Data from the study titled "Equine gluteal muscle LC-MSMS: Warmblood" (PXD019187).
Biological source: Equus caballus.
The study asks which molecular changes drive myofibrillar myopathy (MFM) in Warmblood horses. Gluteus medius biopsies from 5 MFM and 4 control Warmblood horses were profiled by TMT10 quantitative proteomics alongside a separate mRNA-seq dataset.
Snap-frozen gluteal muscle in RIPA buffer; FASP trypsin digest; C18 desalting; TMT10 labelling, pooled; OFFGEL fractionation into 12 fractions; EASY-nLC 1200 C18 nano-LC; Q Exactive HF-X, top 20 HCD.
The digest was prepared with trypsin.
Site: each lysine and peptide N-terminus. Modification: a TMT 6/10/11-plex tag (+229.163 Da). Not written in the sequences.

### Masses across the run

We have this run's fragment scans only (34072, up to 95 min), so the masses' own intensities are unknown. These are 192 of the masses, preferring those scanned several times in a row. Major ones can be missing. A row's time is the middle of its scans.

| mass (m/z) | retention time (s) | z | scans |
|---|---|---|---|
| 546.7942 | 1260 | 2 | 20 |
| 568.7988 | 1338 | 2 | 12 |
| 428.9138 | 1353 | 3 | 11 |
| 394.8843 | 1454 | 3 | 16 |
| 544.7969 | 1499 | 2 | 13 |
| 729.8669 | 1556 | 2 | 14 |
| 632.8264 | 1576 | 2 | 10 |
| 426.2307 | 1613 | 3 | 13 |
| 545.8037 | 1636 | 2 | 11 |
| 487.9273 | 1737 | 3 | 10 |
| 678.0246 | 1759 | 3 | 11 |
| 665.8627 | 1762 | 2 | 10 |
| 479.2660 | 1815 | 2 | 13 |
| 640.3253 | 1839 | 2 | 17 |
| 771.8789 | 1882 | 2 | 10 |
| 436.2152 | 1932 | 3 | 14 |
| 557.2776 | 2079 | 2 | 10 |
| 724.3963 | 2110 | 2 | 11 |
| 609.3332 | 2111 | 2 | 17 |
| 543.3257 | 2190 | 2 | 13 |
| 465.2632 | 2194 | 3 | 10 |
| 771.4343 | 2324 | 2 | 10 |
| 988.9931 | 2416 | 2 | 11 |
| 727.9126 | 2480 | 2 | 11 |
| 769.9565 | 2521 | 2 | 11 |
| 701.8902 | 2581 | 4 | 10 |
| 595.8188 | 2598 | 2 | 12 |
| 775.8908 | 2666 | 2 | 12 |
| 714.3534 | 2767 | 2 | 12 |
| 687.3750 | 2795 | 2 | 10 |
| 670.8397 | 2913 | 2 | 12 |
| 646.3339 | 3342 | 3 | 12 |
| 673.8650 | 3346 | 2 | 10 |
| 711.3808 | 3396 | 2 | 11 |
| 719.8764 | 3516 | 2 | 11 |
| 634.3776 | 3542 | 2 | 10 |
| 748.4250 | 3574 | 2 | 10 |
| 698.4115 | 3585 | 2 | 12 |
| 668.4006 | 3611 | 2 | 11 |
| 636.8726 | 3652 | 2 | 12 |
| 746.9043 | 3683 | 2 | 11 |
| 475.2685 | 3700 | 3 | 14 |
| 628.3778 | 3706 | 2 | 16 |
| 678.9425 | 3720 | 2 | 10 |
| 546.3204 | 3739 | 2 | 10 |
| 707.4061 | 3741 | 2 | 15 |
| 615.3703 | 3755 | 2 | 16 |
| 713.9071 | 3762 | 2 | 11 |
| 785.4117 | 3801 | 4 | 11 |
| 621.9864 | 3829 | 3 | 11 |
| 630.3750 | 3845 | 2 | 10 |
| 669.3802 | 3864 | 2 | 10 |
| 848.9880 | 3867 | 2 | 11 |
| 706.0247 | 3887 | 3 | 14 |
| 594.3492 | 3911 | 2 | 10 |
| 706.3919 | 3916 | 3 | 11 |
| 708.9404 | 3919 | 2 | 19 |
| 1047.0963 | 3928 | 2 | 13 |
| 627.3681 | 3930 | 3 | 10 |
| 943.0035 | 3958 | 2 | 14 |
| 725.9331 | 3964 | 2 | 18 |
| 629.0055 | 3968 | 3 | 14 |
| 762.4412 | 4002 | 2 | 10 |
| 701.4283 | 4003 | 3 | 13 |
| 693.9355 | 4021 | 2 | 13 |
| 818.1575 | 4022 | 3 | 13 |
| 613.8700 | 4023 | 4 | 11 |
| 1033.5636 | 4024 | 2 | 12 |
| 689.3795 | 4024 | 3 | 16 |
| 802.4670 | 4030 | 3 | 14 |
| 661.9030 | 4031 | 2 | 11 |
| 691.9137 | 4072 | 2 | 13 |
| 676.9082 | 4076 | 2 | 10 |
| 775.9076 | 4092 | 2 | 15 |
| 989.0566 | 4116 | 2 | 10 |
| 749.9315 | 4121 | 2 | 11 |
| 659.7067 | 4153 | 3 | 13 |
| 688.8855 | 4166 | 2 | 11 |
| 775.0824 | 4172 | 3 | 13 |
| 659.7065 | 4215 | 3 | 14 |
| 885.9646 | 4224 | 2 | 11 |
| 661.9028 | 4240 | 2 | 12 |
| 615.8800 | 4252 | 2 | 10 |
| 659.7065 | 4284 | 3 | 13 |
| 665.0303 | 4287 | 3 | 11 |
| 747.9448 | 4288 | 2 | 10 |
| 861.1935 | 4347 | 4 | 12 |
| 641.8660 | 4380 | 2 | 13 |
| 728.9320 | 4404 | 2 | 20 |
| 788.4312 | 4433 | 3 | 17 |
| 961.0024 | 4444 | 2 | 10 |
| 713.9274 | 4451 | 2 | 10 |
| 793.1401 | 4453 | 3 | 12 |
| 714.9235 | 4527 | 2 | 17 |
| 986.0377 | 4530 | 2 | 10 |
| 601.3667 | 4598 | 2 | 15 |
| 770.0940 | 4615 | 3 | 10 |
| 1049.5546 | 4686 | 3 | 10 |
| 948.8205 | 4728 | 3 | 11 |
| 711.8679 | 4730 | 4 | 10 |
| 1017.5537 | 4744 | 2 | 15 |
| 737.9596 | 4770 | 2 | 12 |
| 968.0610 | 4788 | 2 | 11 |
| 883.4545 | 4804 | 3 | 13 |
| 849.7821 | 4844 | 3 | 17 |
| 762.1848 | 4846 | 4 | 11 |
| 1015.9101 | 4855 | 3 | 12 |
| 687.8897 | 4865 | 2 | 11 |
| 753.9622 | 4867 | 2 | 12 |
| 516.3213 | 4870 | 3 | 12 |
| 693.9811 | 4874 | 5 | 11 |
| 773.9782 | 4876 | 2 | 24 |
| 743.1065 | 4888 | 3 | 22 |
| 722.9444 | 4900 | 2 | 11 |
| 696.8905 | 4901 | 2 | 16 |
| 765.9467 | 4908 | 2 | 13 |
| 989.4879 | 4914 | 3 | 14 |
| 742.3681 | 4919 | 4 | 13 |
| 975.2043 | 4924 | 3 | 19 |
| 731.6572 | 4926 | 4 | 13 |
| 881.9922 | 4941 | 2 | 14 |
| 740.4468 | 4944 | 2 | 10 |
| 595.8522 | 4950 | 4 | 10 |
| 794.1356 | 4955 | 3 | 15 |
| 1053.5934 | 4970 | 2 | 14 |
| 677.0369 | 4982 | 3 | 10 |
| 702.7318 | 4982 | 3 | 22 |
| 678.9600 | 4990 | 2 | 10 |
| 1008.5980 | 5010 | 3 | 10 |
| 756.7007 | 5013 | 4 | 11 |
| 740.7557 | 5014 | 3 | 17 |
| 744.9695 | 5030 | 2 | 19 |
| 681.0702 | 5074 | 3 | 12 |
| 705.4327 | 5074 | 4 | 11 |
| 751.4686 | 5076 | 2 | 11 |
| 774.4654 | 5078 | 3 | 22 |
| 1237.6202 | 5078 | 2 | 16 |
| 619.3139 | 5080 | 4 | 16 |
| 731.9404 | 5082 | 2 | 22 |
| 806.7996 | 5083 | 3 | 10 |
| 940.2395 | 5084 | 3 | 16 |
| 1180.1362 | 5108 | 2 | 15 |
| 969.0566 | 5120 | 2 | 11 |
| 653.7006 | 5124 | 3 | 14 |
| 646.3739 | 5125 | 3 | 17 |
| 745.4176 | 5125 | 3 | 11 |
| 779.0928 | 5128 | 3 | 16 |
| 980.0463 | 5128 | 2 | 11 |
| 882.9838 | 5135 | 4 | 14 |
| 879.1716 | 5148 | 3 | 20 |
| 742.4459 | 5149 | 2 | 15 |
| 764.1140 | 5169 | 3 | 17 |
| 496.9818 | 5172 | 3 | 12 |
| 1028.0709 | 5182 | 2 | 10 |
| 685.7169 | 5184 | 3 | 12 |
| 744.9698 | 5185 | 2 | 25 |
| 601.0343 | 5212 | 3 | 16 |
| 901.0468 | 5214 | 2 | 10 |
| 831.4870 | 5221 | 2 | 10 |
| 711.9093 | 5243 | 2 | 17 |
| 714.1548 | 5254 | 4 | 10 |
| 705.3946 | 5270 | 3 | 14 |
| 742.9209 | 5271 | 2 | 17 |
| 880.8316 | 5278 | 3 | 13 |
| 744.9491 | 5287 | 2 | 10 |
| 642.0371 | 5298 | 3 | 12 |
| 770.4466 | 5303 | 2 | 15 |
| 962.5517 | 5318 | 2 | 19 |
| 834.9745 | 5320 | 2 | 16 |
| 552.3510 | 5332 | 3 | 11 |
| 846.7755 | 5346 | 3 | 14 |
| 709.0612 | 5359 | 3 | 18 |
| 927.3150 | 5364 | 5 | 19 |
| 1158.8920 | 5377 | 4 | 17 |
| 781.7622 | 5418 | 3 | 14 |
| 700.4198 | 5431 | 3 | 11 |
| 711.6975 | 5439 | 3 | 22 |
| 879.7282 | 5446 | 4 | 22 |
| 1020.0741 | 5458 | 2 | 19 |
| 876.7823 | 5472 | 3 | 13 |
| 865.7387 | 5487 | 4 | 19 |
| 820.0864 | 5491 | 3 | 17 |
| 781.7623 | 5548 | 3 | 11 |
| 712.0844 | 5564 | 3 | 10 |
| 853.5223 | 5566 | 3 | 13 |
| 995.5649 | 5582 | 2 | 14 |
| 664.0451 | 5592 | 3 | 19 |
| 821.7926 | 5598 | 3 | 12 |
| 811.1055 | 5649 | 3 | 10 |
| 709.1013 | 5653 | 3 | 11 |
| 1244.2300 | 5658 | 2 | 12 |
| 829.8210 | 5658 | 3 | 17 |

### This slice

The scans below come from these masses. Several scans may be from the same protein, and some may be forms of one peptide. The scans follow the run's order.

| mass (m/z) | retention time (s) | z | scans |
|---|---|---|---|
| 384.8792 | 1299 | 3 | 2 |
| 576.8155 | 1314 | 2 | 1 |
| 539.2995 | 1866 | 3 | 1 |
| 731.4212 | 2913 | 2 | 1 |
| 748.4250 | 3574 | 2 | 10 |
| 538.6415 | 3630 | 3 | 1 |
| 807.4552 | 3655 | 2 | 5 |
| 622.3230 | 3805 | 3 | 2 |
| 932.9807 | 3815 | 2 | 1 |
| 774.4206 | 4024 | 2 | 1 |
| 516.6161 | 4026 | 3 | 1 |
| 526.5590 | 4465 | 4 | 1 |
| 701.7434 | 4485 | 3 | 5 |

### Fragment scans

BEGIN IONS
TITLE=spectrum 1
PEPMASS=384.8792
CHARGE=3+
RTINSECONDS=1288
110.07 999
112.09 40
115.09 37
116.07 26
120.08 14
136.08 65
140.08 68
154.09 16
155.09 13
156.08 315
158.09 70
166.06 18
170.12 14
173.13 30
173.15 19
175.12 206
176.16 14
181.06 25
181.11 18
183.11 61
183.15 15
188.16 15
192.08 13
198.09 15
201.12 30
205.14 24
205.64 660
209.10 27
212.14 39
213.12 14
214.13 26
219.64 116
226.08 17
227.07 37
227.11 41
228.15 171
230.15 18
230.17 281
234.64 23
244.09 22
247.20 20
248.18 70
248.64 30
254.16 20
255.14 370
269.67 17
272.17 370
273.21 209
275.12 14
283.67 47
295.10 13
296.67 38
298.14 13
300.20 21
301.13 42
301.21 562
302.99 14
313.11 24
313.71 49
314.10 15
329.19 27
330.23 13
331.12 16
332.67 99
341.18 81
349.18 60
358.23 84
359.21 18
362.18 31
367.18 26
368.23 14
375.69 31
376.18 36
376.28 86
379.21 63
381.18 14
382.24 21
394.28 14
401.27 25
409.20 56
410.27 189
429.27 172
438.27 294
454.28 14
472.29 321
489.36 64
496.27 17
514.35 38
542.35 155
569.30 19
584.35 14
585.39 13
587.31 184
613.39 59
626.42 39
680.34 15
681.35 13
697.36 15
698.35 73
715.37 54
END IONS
Hits:
1. AHQDSLPR (prob. 0.99)
Protein: Carnitine O-acetyltransferase (CRAT, A0A3Q2HIU6)
Explained peaks: [(110.07, "H immonium"), (112.09, "R-NH3 immonium"), (158.09, "y1-NH3"), (173.13, "internal SL-CO"), (175.12, "y1"), (183.11, "internal SL-H2O"), (201.12, "internal SL"), (219.64, "b2++"), (230.17, "tag ion"), (244.09, "internal QD"), (254.16, "y2-H2O"), (255.14, "y2-NH3"), (272.17, "y2"), (273.21, "a1"), (283.67, "b3++"), (301.21, "b1"), (313.11, "internal QDS-H2O"), (331.12, "internal QDS"), (332.67, "b4-NH3++"), (341.18, "b4++"), (349.18, "y6-H2O++"), (368.23, "y3-NH3"), (375.69, "b5-H2O++"), (376.18, "b5-NH3++"), (379.21, "prec-NH3+++"), (410.27, "a2"), (438.27, "b2"), (454.28, "y4-H2O"), (472.29, "y4"), (569.30, "y5-H2O"), (587.31, "y5"), (681.35, "b4"), (697.36, "y6-H2O"), (698.35, "y6-NH3"), (715.37, "y6")]

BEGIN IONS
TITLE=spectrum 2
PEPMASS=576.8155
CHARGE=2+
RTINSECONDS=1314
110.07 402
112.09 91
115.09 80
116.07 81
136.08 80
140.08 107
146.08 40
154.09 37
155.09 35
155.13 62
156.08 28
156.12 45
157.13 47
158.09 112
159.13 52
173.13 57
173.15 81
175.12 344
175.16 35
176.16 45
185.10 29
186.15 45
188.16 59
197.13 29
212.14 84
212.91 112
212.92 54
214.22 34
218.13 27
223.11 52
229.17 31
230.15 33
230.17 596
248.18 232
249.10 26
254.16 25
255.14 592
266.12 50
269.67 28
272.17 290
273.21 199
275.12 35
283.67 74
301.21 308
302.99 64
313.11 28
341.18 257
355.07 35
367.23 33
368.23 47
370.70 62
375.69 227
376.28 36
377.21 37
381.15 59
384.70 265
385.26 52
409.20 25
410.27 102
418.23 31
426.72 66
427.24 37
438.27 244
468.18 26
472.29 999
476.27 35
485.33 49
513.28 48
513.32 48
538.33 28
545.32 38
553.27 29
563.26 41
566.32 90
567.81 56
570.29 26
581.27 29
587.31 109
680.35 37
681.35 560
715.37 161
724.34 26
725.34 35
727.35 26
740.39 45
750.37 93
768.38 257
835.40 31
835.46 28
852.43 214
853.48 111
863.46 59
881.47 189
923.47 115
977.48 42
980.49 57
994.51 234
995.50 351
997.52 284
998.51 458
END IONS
The same neutral mass as scan 1, in a different charge state and at about the same time. Shared peaks include that scan's b2, b4, b4++, y1, y2, y4, y5 and y6.
Hits:
1. AHQDSLPR (prob. 0.99)
Protein: Carnitine O-acetyltransferase (CRAT, A0A3Q2HIU6)
Explained peaks: [(110.07, "H immonium"), (112.09, "R-NH3 immonium"), (158.09, "y1-NH3"), (175.12, "y1"), (230.17, "tag ion"), (254.16, "y2-H2O"), (255.14, "y2-NH3"), (266.12, "internal HQ"), (272.17, "y2"), (273.21, "a1"), (301.21, "b1"), (341.18, "b4++"), (368.23, "y3-NH3"), (375.69, "b5-H2O++"), (381.15, "internal HQD"), (384.70, "b5++"), (385.26, "y3"), (410.27, "a2"), (426.72, "y7++"), (438.27, "b2"), (468.18, "internal HQDS"), (472.29, "y4"), (538.33, "a3"), (566.32, "b3"), (567.81, "prec-H2O++"), (570.29, "y5-NH3"), (587.31, "y5"), (681.35, "b4"), (715.37, "y6"), (740.39, "a5"), (750.37, "b5-H2O"), (768.38, "b5"), (835.40, "y7-NH3"), (852.43, "y7"), (863.46, "b6-H2O"), (881.47, "b6")]

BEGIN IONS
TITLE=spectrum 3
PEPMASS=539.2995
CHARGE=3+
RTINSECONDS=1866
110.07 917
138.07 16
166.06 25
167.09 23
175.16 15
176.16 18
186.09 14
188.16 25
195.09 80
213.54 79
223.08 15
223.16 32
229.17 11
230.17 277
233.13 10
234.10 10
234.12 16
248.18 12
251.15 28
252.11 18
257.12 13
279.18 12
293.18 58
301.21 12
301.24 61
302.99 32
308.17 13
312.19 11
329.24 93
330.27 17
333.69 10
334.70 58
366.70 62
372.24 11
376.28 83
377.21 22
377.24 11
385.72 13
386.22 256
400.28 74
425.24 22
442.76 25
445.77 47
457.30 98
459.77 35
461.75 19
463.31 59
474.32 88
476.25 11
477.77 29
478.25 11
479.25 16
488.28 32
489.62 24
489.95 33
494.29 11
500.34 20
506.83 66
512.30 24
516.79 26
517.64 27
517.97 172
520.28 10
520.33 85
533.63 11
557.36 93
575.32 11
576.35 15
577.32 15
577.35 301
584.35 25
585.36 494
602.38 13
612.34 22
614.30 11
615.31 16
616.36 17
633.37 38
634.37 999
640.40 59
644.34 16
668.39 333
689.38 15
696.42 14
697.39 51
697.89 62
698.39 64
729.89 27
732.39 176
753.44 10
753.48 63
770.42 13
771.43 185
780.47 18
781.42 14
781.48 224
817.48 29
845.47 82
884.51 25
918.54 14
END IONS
Hits:
1. VAGQM[+15.9949]LHGGGSK (prob. 0.99)
Protein: Carnitine O-acetyltransferase (CRAT, A0A3Q2HIU6)
Explained peaks: [(110.07, "H immonium"), (167.09, "internal HG-CO"), (186.09, "internal GQ"), (195.09, "internal HG"), (223.16, "y2-H2O++"), (230.17, "tag ion"), (251.15, "internal LH"), (252.11, "internal HGG"), (257.12, "internal AGQ"), (301.24, "a1"), (308.17, "internal LHG"), (329.24, "b1"), (376.28, "y1"), (377.21, "y6-H2O++"), (386.22, "y6++"), (400.28, "b2"), (442.76, "y7++"), (457.30, "b3"), (463.31, "y2"), (517.97, "prec-CH4SO+++"), (520.28, "b8++"), (520.33, "y3"), (533.63, "prec-NH3+++"), (557.36, "a4"), (577.35, "y4"), (585.36, "b4"), (612.34, "y11-CH4SO++"), (616.36, "y5-H2O"), (634.37, "y5"), (644.34, "y11++"), (668.39, "b5-CH4SO"), (732.39, "b5"), (771.43, "y6"), (781.48, "b6-CH4SO"), (817.48, "a6"), (845.47, "b6"), (884.51, "y7"), (918.54, "b7-CH4SO")]

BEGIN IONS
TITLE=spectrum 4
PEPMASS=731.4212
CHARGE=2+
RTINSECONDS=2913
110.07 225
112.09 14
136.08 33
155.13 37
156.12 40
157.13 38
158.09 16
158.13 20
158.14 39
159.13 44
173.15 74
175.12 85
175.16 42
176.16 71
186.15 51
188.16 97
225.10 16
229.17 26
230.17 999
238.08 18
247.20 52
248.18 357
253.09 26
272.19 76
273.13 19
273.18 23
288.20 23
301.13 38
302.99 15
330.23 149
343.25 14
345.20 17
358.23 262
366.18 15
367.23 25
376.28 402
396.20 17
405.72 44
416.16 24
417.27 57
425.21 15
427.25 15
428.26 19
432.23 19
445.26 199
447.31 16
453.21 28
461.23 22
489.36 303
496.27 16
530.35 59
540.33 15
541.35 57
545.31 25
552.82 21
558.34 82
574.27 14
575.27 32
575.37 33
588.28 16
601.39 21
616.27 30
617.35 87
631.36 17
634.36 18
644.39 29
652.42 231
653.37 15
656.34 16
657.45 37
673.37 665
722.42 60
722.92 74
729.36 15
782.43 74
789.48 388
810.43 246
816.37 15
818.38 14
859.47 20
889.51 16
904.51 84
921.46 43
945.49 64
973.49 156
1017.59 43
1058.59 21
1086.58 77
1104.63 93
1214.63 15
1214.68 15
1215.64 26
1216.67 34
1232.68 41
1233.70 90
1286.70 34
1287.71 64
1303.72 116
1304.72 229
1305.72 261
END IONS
Hits:
1. QSLDHYLK (prob. 0.99)
Protein: Carnitine O-acetyltransferase (CRAT, A0A3Q2HIU6)
Explained peaks: [(110.07, "H immonium"), (136.08, "Y immonium"), (225.10, "internal DH-CO"), (230.17, "tag ion"), (253.09, "internal DH"), (273.13, "internal HY-CO"), (301.13, "internal HY"), (330.23, "a1"), (358.23, "b1"), (366.18, "internal LDH"), (376.28, "y1"), (405.72, "b5++"), (416.16, "internal DHY"), (417.27, "a2"), (427.25, "b2-H2O"), (445.26, "b2"), (453.21, "internal SLDH"), (489.36, "y2"), (530.35, "a3"), (540.33, "b3-H2O"), (552.82, "y7++"), (558.34, "b3"), (652.42, "y3"), (656.34, "b4-NH3"), (673.37, "b4"), (722.42, "prec-H2O++"), (722.92, "prec-NH3++"), (782.43, "a5"), (789.48, "y4"), (810.43, "b5"), (904.51, "y5"), (945.49, "a6"), (973.49, "b6"), (1017.59, "y6"), (1058.59, "a7"), (1086.58, "b7"), (1104.63, "y7")]

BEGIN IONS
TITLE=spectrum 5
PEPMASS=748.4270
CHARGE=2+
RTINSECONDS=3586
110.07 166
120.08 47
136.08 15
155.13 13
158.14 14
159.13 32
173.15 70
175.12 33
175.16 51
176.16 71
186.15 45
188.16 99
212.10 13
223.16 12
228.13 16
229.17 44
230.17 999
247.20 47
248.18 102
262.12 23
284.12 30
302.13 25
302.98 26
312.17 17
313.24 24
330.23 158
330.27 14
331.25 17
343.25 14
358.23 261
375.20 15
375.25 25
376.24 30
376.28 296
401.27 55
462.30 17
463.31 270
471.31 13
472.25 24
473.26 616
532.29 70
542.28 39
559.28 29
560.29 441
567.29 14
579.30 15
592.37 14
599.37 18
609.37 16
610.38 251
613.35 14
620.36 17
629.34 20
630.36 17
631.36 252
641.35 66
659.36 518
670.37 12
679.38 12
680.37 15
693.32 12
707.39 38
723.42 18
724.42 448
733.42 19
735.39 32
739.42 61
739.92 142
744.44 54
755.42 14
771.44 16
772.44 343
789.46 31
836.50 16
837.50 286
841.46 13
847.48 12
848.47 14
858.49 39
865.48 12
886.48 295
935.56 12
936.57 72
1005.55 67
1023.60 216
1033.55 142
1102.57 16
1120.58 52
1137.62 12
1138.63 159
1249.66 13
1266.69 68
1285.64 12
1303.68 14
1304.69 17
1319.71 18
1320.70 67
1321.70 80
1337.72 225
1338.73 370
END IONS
Hits:
1. QDSVINFSK (prob. 0.99)
Protein: Carnitine O-acetyltransferase (CRAT, A0A3Q2HIU6)
Explained peaks: [(120.08, "F immonium"), (228.13, "internal IN"), (230.17, "tag ion"), (262.12, "internal NF"), (284.12, "internal DSV-H2O"), (302.13, "internal DSV"), (330.23, "a1"), (358.23, "b1"), (375.20, "internal INF"), (376.28, "y1"), (463.31, "y2"), (473.26, "b2"), (532.29, "a3"), (542.28, "b3-H2O"), (560.29, "b3"), (592.37, "y3-H2O"), (610.38, "y3"), (631.36, "a4"), (641.35, "b4-H2O"), (659.36, "b4"), (707.39, "y4-NH3"), (724.42, "y4"), (739.42, "prec-H2O++"), (739.92, "prec-NH3++"), (744.44, "a5"), (755.42, "b5-NH3"), (772.44, "b5"), (837.50, "y5"), (858.49, "a6"), (886.48, "b6"), (936.57, "y6"), (1005.55, "a7"), (1023.60, "y7"), (1033.55, "b7"), (1102.57, "b8-H2O"), (1120.58, "b8"), (1138.63, "y8")]

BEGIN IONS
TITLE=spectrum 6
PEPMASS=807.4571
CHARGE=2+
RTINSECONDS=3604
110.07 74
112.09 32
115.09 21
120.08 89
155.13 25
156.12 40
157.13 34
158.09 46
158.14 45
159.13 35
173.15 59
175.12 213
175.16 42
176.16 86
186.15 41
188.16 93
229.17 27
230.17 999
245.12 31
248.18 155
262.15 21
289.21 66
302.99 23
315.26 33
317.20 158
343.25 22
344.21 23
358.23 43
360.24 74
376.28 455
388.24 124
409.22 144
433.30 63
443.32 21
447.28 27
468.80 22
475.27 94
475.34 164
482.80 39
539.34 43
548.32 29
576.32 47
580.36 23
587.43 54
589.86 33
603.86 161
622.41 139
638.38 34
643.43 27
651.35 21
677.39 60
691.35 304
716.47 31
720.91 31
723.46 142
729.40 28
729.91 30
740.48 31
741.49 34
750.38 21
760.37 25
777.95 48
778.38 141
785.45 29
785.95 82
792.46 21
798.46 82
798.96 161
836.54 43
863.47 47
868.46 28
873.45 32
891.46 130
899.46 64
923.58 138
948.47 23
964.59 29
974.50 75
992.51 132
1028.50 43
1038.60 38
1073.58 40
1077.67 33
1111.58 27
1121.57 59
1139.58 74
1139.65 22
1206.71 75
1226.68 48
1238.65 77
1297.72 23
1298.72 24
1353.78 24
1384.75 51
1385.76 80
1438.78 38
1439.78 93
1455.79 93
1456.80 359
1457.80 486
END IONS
Hits:
1. SASTDSLTFVK (prob. 0.99)
Protein: Carnitine O-acetyltransferase (CRAT, A0A3Q2HIU6)
Explained peaks: [(120.08, "F immonium"), (230.17, "tag ion"), (289.21, "a1"), (317.20, "b1"), (360.24, "a2"), (376.28, "y1"), (388.24, "b2"), (447.28, "a3"), (475.27, "b3"), (475.34, "y2"), (548.32, "a4"), (576.32, "b4"), (622.41, "y3"), (691.35, "b5"), (723.46, "y4"), (750.38, "a6"), (760.37, "b6-H2O"), (778.38, "b6"), (798.46, "prec-H2O++"), (836.54, "y5"), (863.47, "a7"), (873.45, "b7-H2O"), (891.46, "b7"), (923.58, "y6"), (974.50, "b8-H2O"), (992.51, "b8"), (1038.60, "y7"), (1111.58, "a9"), (1121.57, "b9-H2O"), (1139.58, "b9"), (1139.65, "y8"), (1226.68, "y9"), (1238.65, "b10"), (1297.72, "y10"), (1298.72, "y10 M+1")]
Likely co-fragmented peptide: KEFTLEFSR [z=2] - y1 175.12, y2 262.15, y3 409.22, y5 651.35, b2 716.47, y7 899.46, b4 964.59, y8 1028.50, b5 1077.67, b6 1206.71, b7 1353.78

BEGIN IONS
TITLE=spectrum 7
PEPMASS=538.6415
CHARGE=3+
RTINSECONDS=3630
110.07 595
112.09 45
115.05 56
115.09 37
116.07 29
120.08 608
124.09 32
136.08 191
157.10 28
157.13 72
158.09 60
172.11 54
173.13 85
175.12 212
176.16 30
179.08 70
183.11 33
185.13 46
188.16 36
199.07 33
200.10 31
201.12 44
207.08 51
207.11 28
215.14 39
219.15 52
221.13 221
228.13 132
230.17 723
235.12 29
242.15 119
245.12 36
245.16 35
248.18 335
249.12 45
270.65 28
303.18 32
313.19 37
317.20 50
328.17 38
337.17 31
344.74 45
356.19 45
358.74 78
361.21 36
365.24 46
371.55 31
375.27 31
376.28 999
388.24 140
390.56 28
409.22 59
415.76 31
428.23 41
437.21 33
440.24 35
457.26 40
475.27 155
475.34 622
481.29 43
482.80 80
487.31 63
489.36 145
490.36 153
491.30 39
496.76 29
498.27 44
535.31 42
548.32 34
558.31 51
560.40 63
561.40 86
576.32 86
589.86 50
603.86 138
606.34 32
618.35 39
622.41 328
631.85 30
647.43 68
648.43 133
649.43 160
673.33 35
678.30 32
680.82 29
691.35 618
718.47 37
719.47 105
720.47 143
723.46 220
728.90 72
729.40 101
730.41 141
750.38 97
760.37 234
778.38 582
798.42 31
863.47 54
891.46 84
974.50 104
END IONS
The same neutral mass as scan 6, in a different charge state and at about the same time. Recurring here: that scan's b4, b5, b6, b7, y1, y2, y3 and y4.
Hits:
1. SASTDSLTFVK (prob. 0.99)
Protein: Carnitine O-acetyltransferase (CRAT, A0A3Q2HIU6)
Explained peaks: [(120.08, "F immonium"), (173.13, "internal SL-CO"), (183.11, "internal SL-H2O"), (201.12, "internal SL"), (215.14, "internal LT"), (221.13, "internal TF-CO"), (230.17, "tag ion"), (249.12, "internal TF"), (317.20, "b1"), (376.28, "y1"), (388.24, "b2"), (457.26, "b3-H2O"), (475.27, "b3"), (475.34, "y2"), (548.32, "a4"), (558.31, "b4-H2O"), (576.32, "b4"), (622.41, "y3"), (673.33, "b5-H2O"), (691.35, "b5"), (723.46, "y4"), (750.38, "a6"), (760.37, "b6-H2O"), (778.38, "b6"), (863.47, "a7"), (891.46, "b7"), (974.50, "b8-H2O")]

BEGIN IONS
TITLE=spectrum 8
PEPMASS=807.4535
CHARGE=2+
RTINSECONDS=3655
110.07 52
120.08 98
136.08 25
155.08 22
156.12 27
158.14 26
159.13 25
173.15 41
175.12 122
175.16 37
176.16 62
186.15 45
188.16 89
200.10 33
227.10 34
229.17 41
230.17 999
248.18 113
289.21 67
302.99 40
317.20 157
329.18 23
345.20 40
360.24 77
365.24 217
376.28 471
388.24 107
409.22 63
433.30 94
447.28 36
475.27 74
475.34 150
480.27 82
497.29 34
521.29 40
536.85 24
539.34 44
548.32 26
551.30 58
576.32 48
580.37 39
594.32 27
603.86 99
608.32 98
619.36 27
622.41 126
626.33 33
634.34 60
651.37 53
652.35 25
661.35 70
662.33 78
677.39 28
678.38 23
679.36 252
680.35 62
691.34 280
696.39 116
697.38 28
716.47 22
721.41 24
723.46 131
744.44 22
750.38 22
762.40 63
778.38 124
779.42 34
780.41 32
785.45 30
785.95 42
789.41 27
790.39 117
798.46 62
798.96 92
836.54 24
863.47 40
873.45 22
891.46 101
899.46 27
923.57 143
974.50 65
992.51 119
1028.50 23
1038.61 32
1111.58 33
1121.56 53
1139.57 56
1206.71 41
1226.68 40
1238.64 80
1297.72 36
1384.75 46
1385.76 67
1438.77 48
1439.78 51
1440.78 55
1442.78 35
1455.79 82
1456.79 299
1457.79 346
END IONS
Same precursor as scan 6. The peaks in common include scan 6's y2, y3, y4, y5, y6, y7, y9 and y10.
Hits:
1. SASTDSLTFVK (prob. 0.99)
Protein: Carnitine O-acetyltransferase (CRAT, A0A3Q2HIU6)
Explained peaks: [(120.08, "F immonium"), (230.17, "tag ion"), (289.21, "a1"), (317.20, "b1"), (360.24, "a2"), (376.28, "y1"), (388.24, "b2"), (447.28, "a3"), (475.27, "b3"), (475.34, "y2"), (548.32, "a4"), (576.32, "b4"), (622.41, "y3"), (691.34, "b5"), (723.46, "y4"), (750.38, "a6"), (778.38, "b6"), (798.46, "prec-H2O++"), (798.96, "prec-H2O++ M+1"), (836.54, "y5"), (863.47, "a7"), (873.45, "b7-H2O"), (891.46, "b7"), (923.57, "y6"), (974.50, "b8-H2O"), (992.51, "b8"), (1038.61, "y7"), (1111.58, "a9"), (1121.56, "b9-H2O"), (1139.57, "b9"), (1226.68, "y9"), (1238.64, "b10"), (1297.72, "y10")]
Likely co-fragmented peptide: KEFTLEFSR [z=2] - y1 175.12, y3 409.22, b2 716.47, y7 899.46, y8 1028.50, b6 1206.71

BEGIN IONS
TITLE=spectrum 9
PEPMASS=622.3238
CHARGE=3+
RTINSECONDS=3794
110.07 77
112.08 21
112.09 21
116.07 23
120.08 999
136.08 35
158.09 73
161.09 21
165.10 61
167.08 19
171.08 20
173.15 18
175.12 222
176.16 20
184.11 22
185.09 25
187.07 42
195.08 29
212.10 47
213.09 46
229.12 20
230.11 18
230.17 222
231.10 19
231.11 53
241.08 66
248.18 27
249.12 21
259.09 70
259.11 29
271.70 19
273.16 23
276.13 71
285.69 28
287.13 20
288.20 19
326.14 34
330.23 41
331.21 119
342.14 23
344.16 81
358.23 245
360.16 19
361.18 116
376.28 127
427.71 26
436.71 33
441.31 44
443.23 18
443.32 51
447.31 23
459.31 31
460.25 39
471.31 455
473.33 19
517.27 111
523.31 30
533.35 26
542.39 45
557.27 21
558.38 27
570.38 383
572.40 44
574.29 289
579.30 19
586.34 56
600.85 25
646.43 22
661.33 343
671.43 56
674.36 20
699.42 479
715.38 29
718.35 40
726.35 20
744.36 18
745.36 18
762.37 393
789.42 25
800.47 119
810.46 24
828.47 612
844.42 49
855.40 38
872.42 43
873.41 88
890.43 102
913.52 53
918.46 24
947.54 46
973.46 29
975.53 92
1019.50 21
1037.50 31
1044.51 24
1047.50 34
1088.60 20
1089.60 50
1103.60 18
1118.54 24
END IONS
Hits:
1. QLVEEFQTSGGVGER (prob. 0.99)
Protein: Carnitine O-acetyltransferase (CRAT, A0A3Q2HIU6)
Explained peaks: [(112.09, "R-NH3 immonium"), (120.08, "F immonium"), (158.09, "y1-NH3"), (175.12, "y1"), (187.07, "internal GE"), (212.10, "internal QT-H2O"), (229.12, "internal VE"), (230.11, "internal QT"), (230.17, "tag ion"), (231.10, "internal EE-CO"), (241.08, "internal EE-H2O"), (259.09, "internal EE"), (276.13, "internal FQ"), (287.13, "y2-NH3"), (330.23, "a1"), (344.16, "y3-NH3"), (358.23, "b1"), (361.18, "y3"), (436.71, "y9-H2O++"), (443.23, "y4-NH3"), (443.32, "a2"), (460.25, "y4"), (471.31, "b2"), (517.27, "y5"), (542.39, "a3"), (557.27, "y6-NH3"), (570.38, "b3"), (574.29, "y6"), (661.33, "y7"), (671.43, "a4"), (699.42, "b4"), (744.36, "y8-H2O"), (762.37, "y8"), (800.47, "a5"), (810.46, "b5-H2O"), (828.47, "b5"), (872.42, "y9-H2O"), (873.41, "y9-NH3"), (890.43, "y9"), (947.54, "a6"), (975.53, "b6"), (1019.50, "y10-H2O"), (1037.50, "y10"), (1103.60, "b7")]

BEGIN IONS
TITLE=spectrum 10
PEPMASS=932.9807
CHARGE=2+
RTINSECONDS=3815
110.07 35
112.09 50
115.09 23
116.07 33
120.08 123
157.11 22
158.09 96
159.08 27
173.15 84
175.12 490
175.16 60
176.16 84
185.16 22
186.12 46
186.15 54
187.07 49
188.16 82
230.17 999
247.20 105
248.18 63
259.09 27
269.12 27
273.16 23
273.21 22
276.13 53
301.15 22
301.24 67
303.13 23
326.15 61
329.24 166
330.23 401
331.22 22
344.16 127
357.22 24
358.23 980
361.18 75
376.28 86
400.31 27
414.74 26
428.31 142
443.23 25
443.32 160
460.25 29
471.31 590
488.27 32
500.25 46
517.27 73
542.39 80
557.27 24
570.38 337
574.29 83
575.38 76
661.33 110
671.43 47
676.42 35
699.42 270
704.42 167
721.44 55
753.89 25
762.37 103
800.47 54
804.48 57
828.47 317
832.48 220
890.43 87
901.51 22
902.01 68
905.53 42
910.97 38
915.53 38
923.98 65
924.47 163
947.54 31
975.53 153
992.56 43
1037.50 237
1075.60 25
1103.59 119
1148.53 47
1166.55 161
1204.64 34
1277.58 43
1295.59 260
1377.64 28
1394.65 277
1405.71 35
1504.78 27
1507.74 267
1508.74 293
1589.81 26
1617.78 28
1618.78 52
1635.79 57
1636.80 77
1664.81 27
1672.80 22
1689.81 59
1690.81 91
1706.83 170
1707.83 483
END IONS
Same neutral mass as scan 9, at another charge and at about the same time. Shared peaks include scan 9's y3, y4, y5, y6, y7, y8, y9 and y10.
Hits:
1. QLVEEFQTSGGVGER (prob. 0.99)
Protein: Carnitine O-acetyltransferase (CRAT, A0A3Q2HIU6)
Explained peaks: [(112.09, "R-NH3 immonium"), (120.08, "F immonium"), (157.11, "y1-H2O"), (158.09, "y1-NH3"), (159.08, "internal GE-CO"), (175.12, "y1"), (187.07, "internal GE"), (230.17, "tag ion"), (259.09, "internal EE"), (276.13, "internal FQ"), (301.15, "internal SGGV"), (303.13, "internal TSGG"), (330.23, "a1"), (344.16, "y3-NH3"), (358.23, "b1"), (361.18, "y3"), (443.23, "y4-NH3"), (443.32, "a2"), (460.25, "y4"), (471.31, "b2"), (500.25, "y5-NH3"), (517.27, "y5"), (542.39, "a3"), (557.27, "y6-NH3"), (570.38, "b3"), (574.29, "y6"), (661.33, "y7"), (671.43, "a4"), (699.42, "b4"), (762.37, "y8"), (800.47, "a5"), (828.47, "b5"), (890.43, "y9"), (923.98, "prec-H2O++"), (924.47, "prec-NH3++"), (947.54, "a6"), (975.53, "b6"), (1037.50, "y10"), (1075.60, "a7"), (1103.59, "b7"), (1148.53, "y11-H2O"), (1166.55, "y11"), (1204.64, "b8"), (1277.58, "y12-H2O"), (1295.59, "y12"), (1394.65, "y13"), (1405.71, "b11"), (1504.78, "b12"), (1507.74, "y14"), (1508.74, "y14 M+1")]

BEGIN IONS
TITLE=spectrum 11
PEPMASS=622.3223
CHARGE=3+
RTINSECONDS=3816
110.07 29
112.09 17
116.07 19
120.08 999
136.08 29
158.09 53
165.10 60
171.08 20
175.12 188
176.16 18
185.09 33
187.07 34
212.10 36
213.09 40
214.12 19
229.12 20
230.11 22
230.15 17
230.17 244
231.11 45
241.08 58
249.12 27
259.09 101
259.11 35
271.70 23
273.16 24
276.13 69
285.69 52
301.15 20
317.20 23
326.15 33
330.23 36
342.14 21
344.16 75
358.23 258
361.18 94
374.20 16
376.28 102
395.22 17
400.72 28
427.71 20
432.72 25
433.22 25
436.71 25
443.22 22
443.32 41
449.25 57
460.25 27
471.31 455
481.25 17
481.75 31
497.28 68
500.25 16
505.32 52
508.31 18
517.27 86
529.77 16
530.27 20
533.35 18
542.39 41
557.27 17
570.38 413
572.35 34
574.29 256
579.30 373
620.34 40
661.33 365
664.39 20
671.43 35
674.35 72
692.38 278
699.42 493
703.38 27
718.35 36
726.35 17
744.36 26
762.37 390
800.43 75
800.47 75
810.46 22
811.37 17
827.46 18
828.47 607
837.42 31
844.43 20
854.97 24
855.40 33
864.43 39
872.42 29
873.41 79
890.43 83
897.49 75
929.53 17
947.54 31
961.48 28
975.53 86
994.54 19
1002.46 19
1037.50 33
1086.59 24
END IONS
Same neutral mass as scan 10, at another charge and at about the same time. Recurring here: scan 10's y3, y4, y5, y6, y7, y8, y9 and y10.
Hits:
1. QLVEEFQTSGGVGER (prob. 0.99)
Protein: Carnitine O-acetyltransferase (CRAT, A0A3Q2HIU6)
Explained peaks: [(112.09, "R-NH3 immonium"), (120.08, "F immonium"), (158.09, "y1-NH3"), (175.12, "y1"), (187.07, "internal GE"), (212.10, "internal QT-H2O"), (214.12, "internal GGV"), (229.12, "internal VE"), (230.11, "internal QT"), (230.17, "tag ion"), (241.08, "internal EE-H2O"), (259.09, "internal EE"), (276.13, "internal FQ"), (301.15, "internal SGGV"), (330.23, "a1"), (344.16, "y3-NH3"), (358.23, "b1"), (361.18, "y3"), (436.71, "y9-H2O++"), (443.22, "y4-NH3"), (443.32, "a2"), (460.25, "y4"), (471.31, "b2"), (500.25, "y5-NH3"), (517.27, "y5"), (542.39, "a3"), (557.27, "y6-NH3"), (570.38, "b3"), (574.29, "y6"), (661.33, "y7"), (671.43, "a4"), (699.42, "b4"), (744.36, "y8-H2O"), (762.37, "y8"), (800.47, "a5"), (810.46, "b5-H2O"), (828.47, "b5"), (872.42, "y9-H2O"), (873.41, "y9-NH3"), (890.43, "y9"), (947.54, "a6"), (975.53, "b6"), (1037.50, "y10")]

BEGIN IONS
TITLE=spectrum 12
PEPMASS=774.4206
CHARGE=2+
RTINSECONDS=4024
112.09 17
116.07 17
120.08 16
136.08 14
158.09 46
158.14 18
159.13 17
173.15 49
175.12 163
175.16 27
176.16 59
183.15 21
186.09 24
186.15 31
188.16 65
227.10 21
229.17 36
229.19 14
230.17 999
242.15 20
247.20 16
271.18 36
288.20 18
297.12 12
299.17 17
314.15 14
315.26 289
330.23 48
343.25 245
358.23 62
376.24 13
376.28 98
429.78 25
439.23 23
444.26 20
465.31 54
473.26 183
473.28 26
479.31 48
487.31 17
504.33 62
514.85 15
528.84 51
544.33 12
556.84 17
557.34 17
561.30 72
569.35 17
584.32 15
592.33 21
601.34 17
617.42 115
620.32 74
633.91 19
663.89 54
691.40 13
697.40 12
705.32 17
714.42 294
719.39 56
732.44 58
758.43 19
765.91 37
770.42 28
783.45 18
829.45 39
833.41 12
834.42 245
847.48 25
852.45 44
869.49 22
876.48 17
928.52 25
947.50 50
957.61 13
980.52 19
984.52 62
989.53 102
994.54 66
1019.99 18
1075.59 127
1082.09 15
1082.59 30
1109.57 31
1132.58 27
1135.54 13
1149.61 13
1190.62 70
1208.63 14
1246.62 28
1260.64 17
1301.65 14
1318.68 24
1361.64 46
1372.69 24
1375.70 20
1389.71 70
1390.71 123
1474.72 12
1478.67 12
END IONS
Hits:
1. QDFVDLQGQLR (prob. 0.99)
Protein: Carnitine O-acetyltransferase (CRAT, A0A3Q2HIU6)
Explained peaks: [(112.09, "R-NH3 immonium"), (120.08, "F immonium"), (158.09, "y1-NH3"), (175.12, "y1"), (230.17, "tag ion"), (271.18, "y2-NH3"), (288.20, "y2"), (299.17, "internal LQG"), (314.15, "internal QGQ"), (330.23, "a1"), (358.23, "b1"), (473.26, "b2"), (473.28, "y4"), (584.32, "y5-NH3"), (592.33, "a3"), (601.34, "y5"), (620.32, "b3"), (691.40, "a4"), (697.40, "y6-NH3"), (714.42, "y6"), (719.39, "b4"), (765.91, "prec-NH3++"), (829.45, "y7"), (834.42, "b5"), (928.52, "y8"), (947.50, "b6"), (1075.59, "y9"), (1132.58, "b8"), (1190.62, "y10"), (1260.64, "b9")]

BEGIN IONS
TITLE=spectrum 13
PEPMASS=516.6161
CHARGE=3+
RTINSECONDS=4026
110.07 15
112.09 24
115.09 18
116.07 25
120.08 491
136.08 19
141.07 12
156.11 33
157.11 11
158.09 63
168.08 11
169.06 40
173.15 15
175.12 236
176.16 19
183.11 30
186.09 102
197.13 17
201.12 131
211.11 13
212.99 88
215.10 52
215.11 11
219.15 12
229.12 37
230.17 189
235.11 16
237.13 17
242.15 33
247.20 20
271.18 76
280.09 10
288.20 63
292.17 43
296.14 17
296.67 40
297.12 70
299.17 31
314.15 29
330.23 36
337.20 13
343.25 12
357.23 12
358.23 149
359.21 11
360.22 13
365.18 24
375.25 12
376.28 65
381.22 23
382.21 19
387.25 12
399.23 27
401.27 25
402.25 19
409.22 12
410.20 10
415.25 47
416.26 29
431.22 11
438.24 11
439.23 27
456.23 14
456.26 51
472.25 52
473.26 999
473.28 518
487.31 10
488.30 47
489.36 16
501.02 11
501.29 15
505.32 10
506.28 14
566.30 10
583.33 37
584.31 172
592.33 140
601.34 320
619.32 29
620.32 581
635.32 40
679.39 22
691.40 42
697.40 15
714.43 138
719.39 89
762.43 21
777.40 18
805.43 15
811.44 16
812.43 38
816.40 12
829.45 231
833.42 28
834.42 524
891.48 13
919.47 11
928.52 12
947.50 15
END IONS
The same neutral mass as scan 12, at another charge and at about the same time. Shared peaks include scan 12's b6, y1, y2, y4, y5, y6, y7 and y8.
Hits:
1. QDFVDLQGQLR (prob. 0.99)
Protein: Carnitine O-acetyltransferase (CRAT, A0A3Q2HIU6)
Explained peaks: [(112.09, "R-NH3 immonium"), (120.08, "F immonium"), (157.11, "y1-H2O"), (158.09, "y1-NH3"), (175.12, "y1"), (186.09, "internal QG"), (201.12, "internal DL-CO"), (215.10, "internal VD"), (229.12, "internal DL"), (230.17, "tag ion"), (242.15, "internal LQ"), (271.18, "y2-NH3"), (288.20, "y2"), (299.17, "internal LQG"), (314.15, "internal QGQ"), (330.23, "a1"), (358.23, "b1"), (399.23, "y3-NH3"), (416.26, "y3"), (456.23, "b2-NH3"), (456.26, "y4-NH3"), (473.26, "b2"), (473.28, "y4"), (584.31, "y5-NH3"), (592.33, "a3"), (601.34, "y5"), (620.32, "b3"), (691.40, "a4"), (697.40, "y6-NH3"), (714.43, "y6"), (719.39, "b4"), (811.44, "y7-H2O"), (812.43, "y7-NH3"), (816.40, "b5-H2O"), (829.45, "y7"), (834.42, "b5"), (928.52, "y8"), (947.50, "b6")]

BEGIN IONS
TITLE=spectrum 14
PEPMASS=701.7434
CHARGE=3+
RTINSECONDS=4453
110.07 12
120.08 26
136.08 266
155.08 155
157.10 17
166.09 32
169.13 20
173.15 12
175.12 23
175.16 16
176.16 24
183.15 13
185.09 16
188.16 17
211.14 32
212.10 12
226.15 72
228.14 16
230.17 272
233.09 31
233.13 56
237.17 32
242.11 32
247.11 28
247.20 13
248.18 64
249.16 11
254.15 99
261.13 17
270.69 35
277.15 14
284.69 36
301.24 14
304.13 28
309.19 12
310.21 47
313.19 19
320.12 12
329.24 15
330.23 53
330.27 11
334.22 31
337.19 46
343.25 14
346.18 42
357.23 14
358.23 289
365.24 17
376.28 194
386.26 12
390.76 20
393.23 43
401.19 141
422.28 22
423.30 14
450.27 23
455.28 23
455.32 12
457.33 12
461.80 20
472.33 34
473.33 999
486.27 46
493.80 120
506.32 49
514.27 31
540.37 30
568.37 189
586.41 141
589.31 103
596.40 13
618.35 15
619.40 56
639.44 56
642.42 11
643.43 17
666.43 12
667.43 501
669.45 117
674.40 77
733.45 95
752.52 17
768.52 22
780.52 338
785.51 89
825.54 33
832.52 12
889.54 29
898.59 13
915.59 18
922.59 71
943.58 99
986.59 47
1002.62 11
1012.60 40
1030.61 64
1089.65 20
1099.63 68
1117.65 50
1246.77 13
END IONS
Hits:
1. QPLVIYSSPGVM[+15.9949]LPK (prob. 0.99)
Protein: Carnitine O-acetyltransferase (CRAT, A0A3Q2HIU6)
Explained peaks: [(136.08, "Y immonium"), (155.08, "internal PG"), (157.10, "internal GV"), (183.15, "internal PL-CO"), (185.09, "internal SP"), (211.14, "internal PL"), (230.17, "tag ion"), (233.13, "internal M[+15.9949]L-CO"), (237.17, "y2++"), (242.11, "internal SPG"), (247.11, "internal VM[+15.9949]"), (249.16, "internal IY-CO"), (254.15, "internal PGV"), (261.13, "internal M[+15.9949]L"), (277.15, "internal IY"), (304.13, "internal GVM[+15.9949]"), (310.21, "internal PLV"), (330.23, "a1"), (358.23, "b1"), (376.28, "y1"), (401.19, "internal PGVM[+15.9949]"), (423.30, "internal PLVI"), (455.28, "b2"), (455.32, "y2-H2O"), (461.80, "y7-CH4SO++"), (473.33, "y2"), (493.80, "y7++"), (514.27, "internal PGVM[+15.9949]L"), (540.37, "a3"), (568.37, "b3"), (586.41, "y3"), (639.44, "a4"), (667.43, "b4"), (669.45, "y4-CH4SO"), (733.45, "y4"), (752.52, "a5"), (768.52, "y5-CH4SO"), (780.52, "b5"), (825.54, "y6-CH4SO"), (832.52, "y5"), (889.54, "y6"), (915.59, "a6"), (922.59, "y7-CH4SO"), (943.58, "b6"), (986.59, "y7"), (1002.62, "a7"), (1012.60, "b7-H2O"), (1030.61, "b7"), (1089.65, "a8"), (1099.63, "b8-H2O"), (1117.65, "b8")]

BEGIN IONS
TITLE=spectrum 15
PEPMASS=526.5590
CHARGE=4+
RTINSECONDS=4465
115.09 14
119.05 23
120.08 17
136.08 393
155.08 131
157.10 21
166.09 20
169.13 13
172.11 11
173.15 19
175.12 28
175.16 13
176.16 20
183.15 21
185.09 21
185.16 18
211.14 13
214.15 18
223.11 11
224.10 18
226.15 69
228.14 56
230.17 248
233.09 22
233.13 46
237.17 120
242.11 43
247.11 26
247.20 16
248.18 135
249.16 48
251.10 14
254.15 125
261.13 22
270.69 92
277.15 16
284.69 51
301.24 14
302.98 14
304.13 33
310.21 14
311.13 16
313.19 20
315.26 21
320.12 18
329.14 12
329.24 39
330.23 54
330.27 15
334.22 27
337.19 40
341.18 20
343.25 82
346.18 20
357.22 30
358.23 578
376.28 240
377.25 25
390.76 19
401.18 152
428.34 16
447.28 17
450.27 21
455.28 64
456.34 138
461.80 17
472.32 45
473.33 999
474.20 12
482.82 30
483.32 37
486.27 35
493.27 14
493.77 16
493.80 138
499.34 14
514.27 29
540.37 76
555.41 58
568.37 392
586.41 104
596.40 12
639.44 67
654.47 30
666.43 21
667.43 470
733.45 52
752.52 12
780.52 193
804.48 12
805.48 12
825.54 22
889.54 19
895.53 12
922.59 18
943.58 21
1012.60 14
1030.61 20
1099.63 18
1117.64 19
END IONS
Same neutral mass as scan 14, at another charge and at about the same time. The peaks in common include that scan's b8, y1, y2, y2++, y3, y4, y6 and y7++.
Hits:
1. QPLVIYSSPGVM[+15.9949]LPK (prob. 0.99)
Protein: Carnitine O-acetyltransferase (CRAT, A0A3Q2HIU6)
Explained peaks: [(136.08, "Y immonium"), (155.08, "internal PG"), (157.10, "internal GV"), (183.15, "internal PL-CO"), (185.09, "internal SP"), (211.14, "internal PL"), (223.11, "internal YS-CO"), (224.10, "internal SPG-H2O"), (230.17, "tag ion"), (233.09, "internal YS-H2O"), (233.13, "internal M[+15.9949]L-CO"), (237.17, "y2++"), (242.11, "internal SPG"), (247.11, "internal VM[+15.9949]"), (249.16, "internal IY-CO"), (251.10, "internal YS"), (254.15, "internal PGV"), (261.13, "internal M[+15.9949]L"), (277.15, "internal IY"), (304.13, "internal GVM[+15.9949]"), (310.21, "internal PLV"), (329.14, "internal SSPG"), (330.23, "a1"), (341.18, "internal SPGV"), (358.23, "b1"), (376.28, "y1"), (401.18, "internal PGVM[+15.9949]"), (455.28, "b2"), (461.80, "y7-CH4SO++"), (473.33, "y2"), (493.80, "y7++"), (514.27, "internal PGVM[+15.9949]L"), (540.37, "a3"), (568.37, "b3"), (586.41, "y3"), (639.44, "a4"), (667.43, "b4"), (733.45, "y4"), (752.52, "a5"), (780.52, "b5"), (825.54, "y6-CH4SO"), (889.54, "y6"), (922.59, "y7-CH4SO"), (943.58, "b6"), (1012.60, "b7-H2O"), (1030.61, "b7"), (1099.63, "b8-H2O"), (1117.64, "b8")]

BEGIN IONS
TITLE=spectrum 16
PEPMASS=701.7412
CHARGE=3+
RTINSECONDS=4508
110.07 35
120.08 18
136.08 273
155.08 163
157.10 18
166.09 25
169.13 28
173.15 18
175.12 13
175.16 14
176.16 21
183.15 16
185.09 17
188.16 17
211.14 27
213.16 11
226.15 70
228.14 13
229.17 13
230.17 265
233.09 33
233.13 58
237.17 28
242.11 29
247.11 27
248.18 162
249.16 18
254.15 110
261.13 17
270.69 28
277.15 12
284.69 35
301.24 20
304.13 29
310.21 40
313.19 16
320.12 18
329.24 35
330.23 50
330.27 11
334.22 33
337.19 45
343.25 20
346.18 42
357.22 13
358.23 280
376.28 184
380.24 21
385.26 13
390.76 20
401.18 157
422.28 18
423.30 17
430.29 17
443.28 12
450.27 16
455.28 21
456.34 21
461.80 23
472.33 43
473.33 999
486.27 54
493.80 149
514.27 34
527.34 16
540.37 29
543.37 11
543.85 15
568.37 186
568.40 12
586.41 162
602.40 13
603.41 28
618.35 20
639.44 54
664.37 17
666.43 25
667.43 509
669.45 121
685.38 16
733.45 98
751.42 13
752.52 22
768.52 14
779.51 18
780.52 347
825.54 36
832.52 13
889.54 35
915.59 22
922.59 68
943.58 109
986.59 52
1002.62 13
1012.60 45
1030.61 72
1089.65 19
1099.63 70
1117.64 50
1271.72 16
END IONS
Same neutral mass as scan 15, in a different charge state. The peaks in common include scan 15's b8, y1, y2, y2++, y3, y4, y6 and y7++.
Hits:
1. QPLVIYSSPGVM[+15.9949]LPK (prob. 0.99)
Protein: Carnitine O-acetyltransferase (CRAT, A0A3Q2HIU6)
Explained peaks: [(136.08, "Y immonium"), (155.08, "internal PG"), (157.10, "internal GV"), (183.15, "internal PL-CO"), (185.09, "internal SP"), (211.14, "internal PL"), (213.16, "internal LV"), (230.17, "tag ion"), (233.13, "internal M[+15.9949]L-CO"), (237.17, "y2++"), (242.11, "internal SPG"), (247.11, "internal VM[+15.9949]"), (249.16, "internal IY-CO"), (254.15, "internal PGV"), (261.13, "internal M[+15.9949]L"), (277.15, "internal IY"), (304.13, "internal GVM[+15.9949]"), (310.21, "internal PLV"), (330.23, "a1"), (358.23, "b1"), (376.28, "y1"), (401.18, "internal PGVM[+15.9949]"), (423.30, "internal PLVI"), (455.28, "b2"), (461.80, "y7-CH4SO++"), (473.33, "y2"), (493.80, "y7++"), (514.27, "internal PGVM[+15.9949]L"), (540.37, "a3"), (568.37, "b3"), (568.40, "y3-H2O"), (586.41, "y3"), (639.44, "a4"), (667.43, "b4"), (669.45, "y4-CH4SO"), (733.45, "y4"), (752.52, "a5"), (768.52, "y5-CH4SO"), (780.52, "b5"), (825.54, "y6-CH4SO"), (832.52, "y5"), (889.54, "y6"), (915.59, "a6"), (922.59, "y7-CH4SO"), (943.58, "b6"), (986.59, "y7"), (1002.62, "a7"), (1012.60, "b7-H2O"), (1030.61, "b7"), (1089.65, "a8"), (1099.63, "b8-H2O"), (1117.64, "b8"), (1271.72, "b10")]

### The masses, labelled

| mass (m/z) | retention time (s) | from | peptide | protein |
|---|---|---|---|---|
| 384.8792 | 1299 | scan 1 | AHQDSLPR | CRAT |
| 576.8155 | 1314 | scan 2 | AHQDSLPR | CRAT |
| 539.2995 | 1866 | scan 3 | VAGQM[+15.9949]LHGGGSK | CRAT |
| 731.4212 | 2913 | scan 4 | QSLDHYLK | CRAT |
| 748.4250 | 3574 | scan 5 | QDSVINFSK | CRAT |
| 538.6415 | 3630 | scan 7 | SASTDSLTFVK | CRAT |
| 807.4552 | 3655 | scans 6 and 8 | SASTDSLTFVK | CRAT |
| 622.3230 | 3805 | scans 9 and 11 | QLVEEFQTSGGVGER | CRAT |
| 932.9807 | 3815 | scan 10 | QLVEEFQTSGGVGER | CRAT |
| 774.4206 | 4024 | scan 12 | QDFVDLQGQLR | CRAT |
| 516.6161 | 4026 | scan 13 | QDFVDLQGQLR | CRAT |
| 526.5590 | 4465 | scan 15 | QPLVIYSSPGVM[+15.9949]LPK | CRAT |
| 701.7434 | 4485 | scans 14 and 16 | QPLVIYSSPGVM[+15.9949]LPK | CRAT |

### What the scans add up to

- Scans 1, 2, 3, 4, 5, 6, 7, 8, 9, 10, 11, 12, 13, 14, 15 and 16: 8 peptides of Carnitine O-acetyltransferase (CRAT, A0A3Q2HIU6). These scans cover residues 32-39, 47-54, 70-84, 114-139, 189-197, 306-317 and 472-482 of its 628 residues.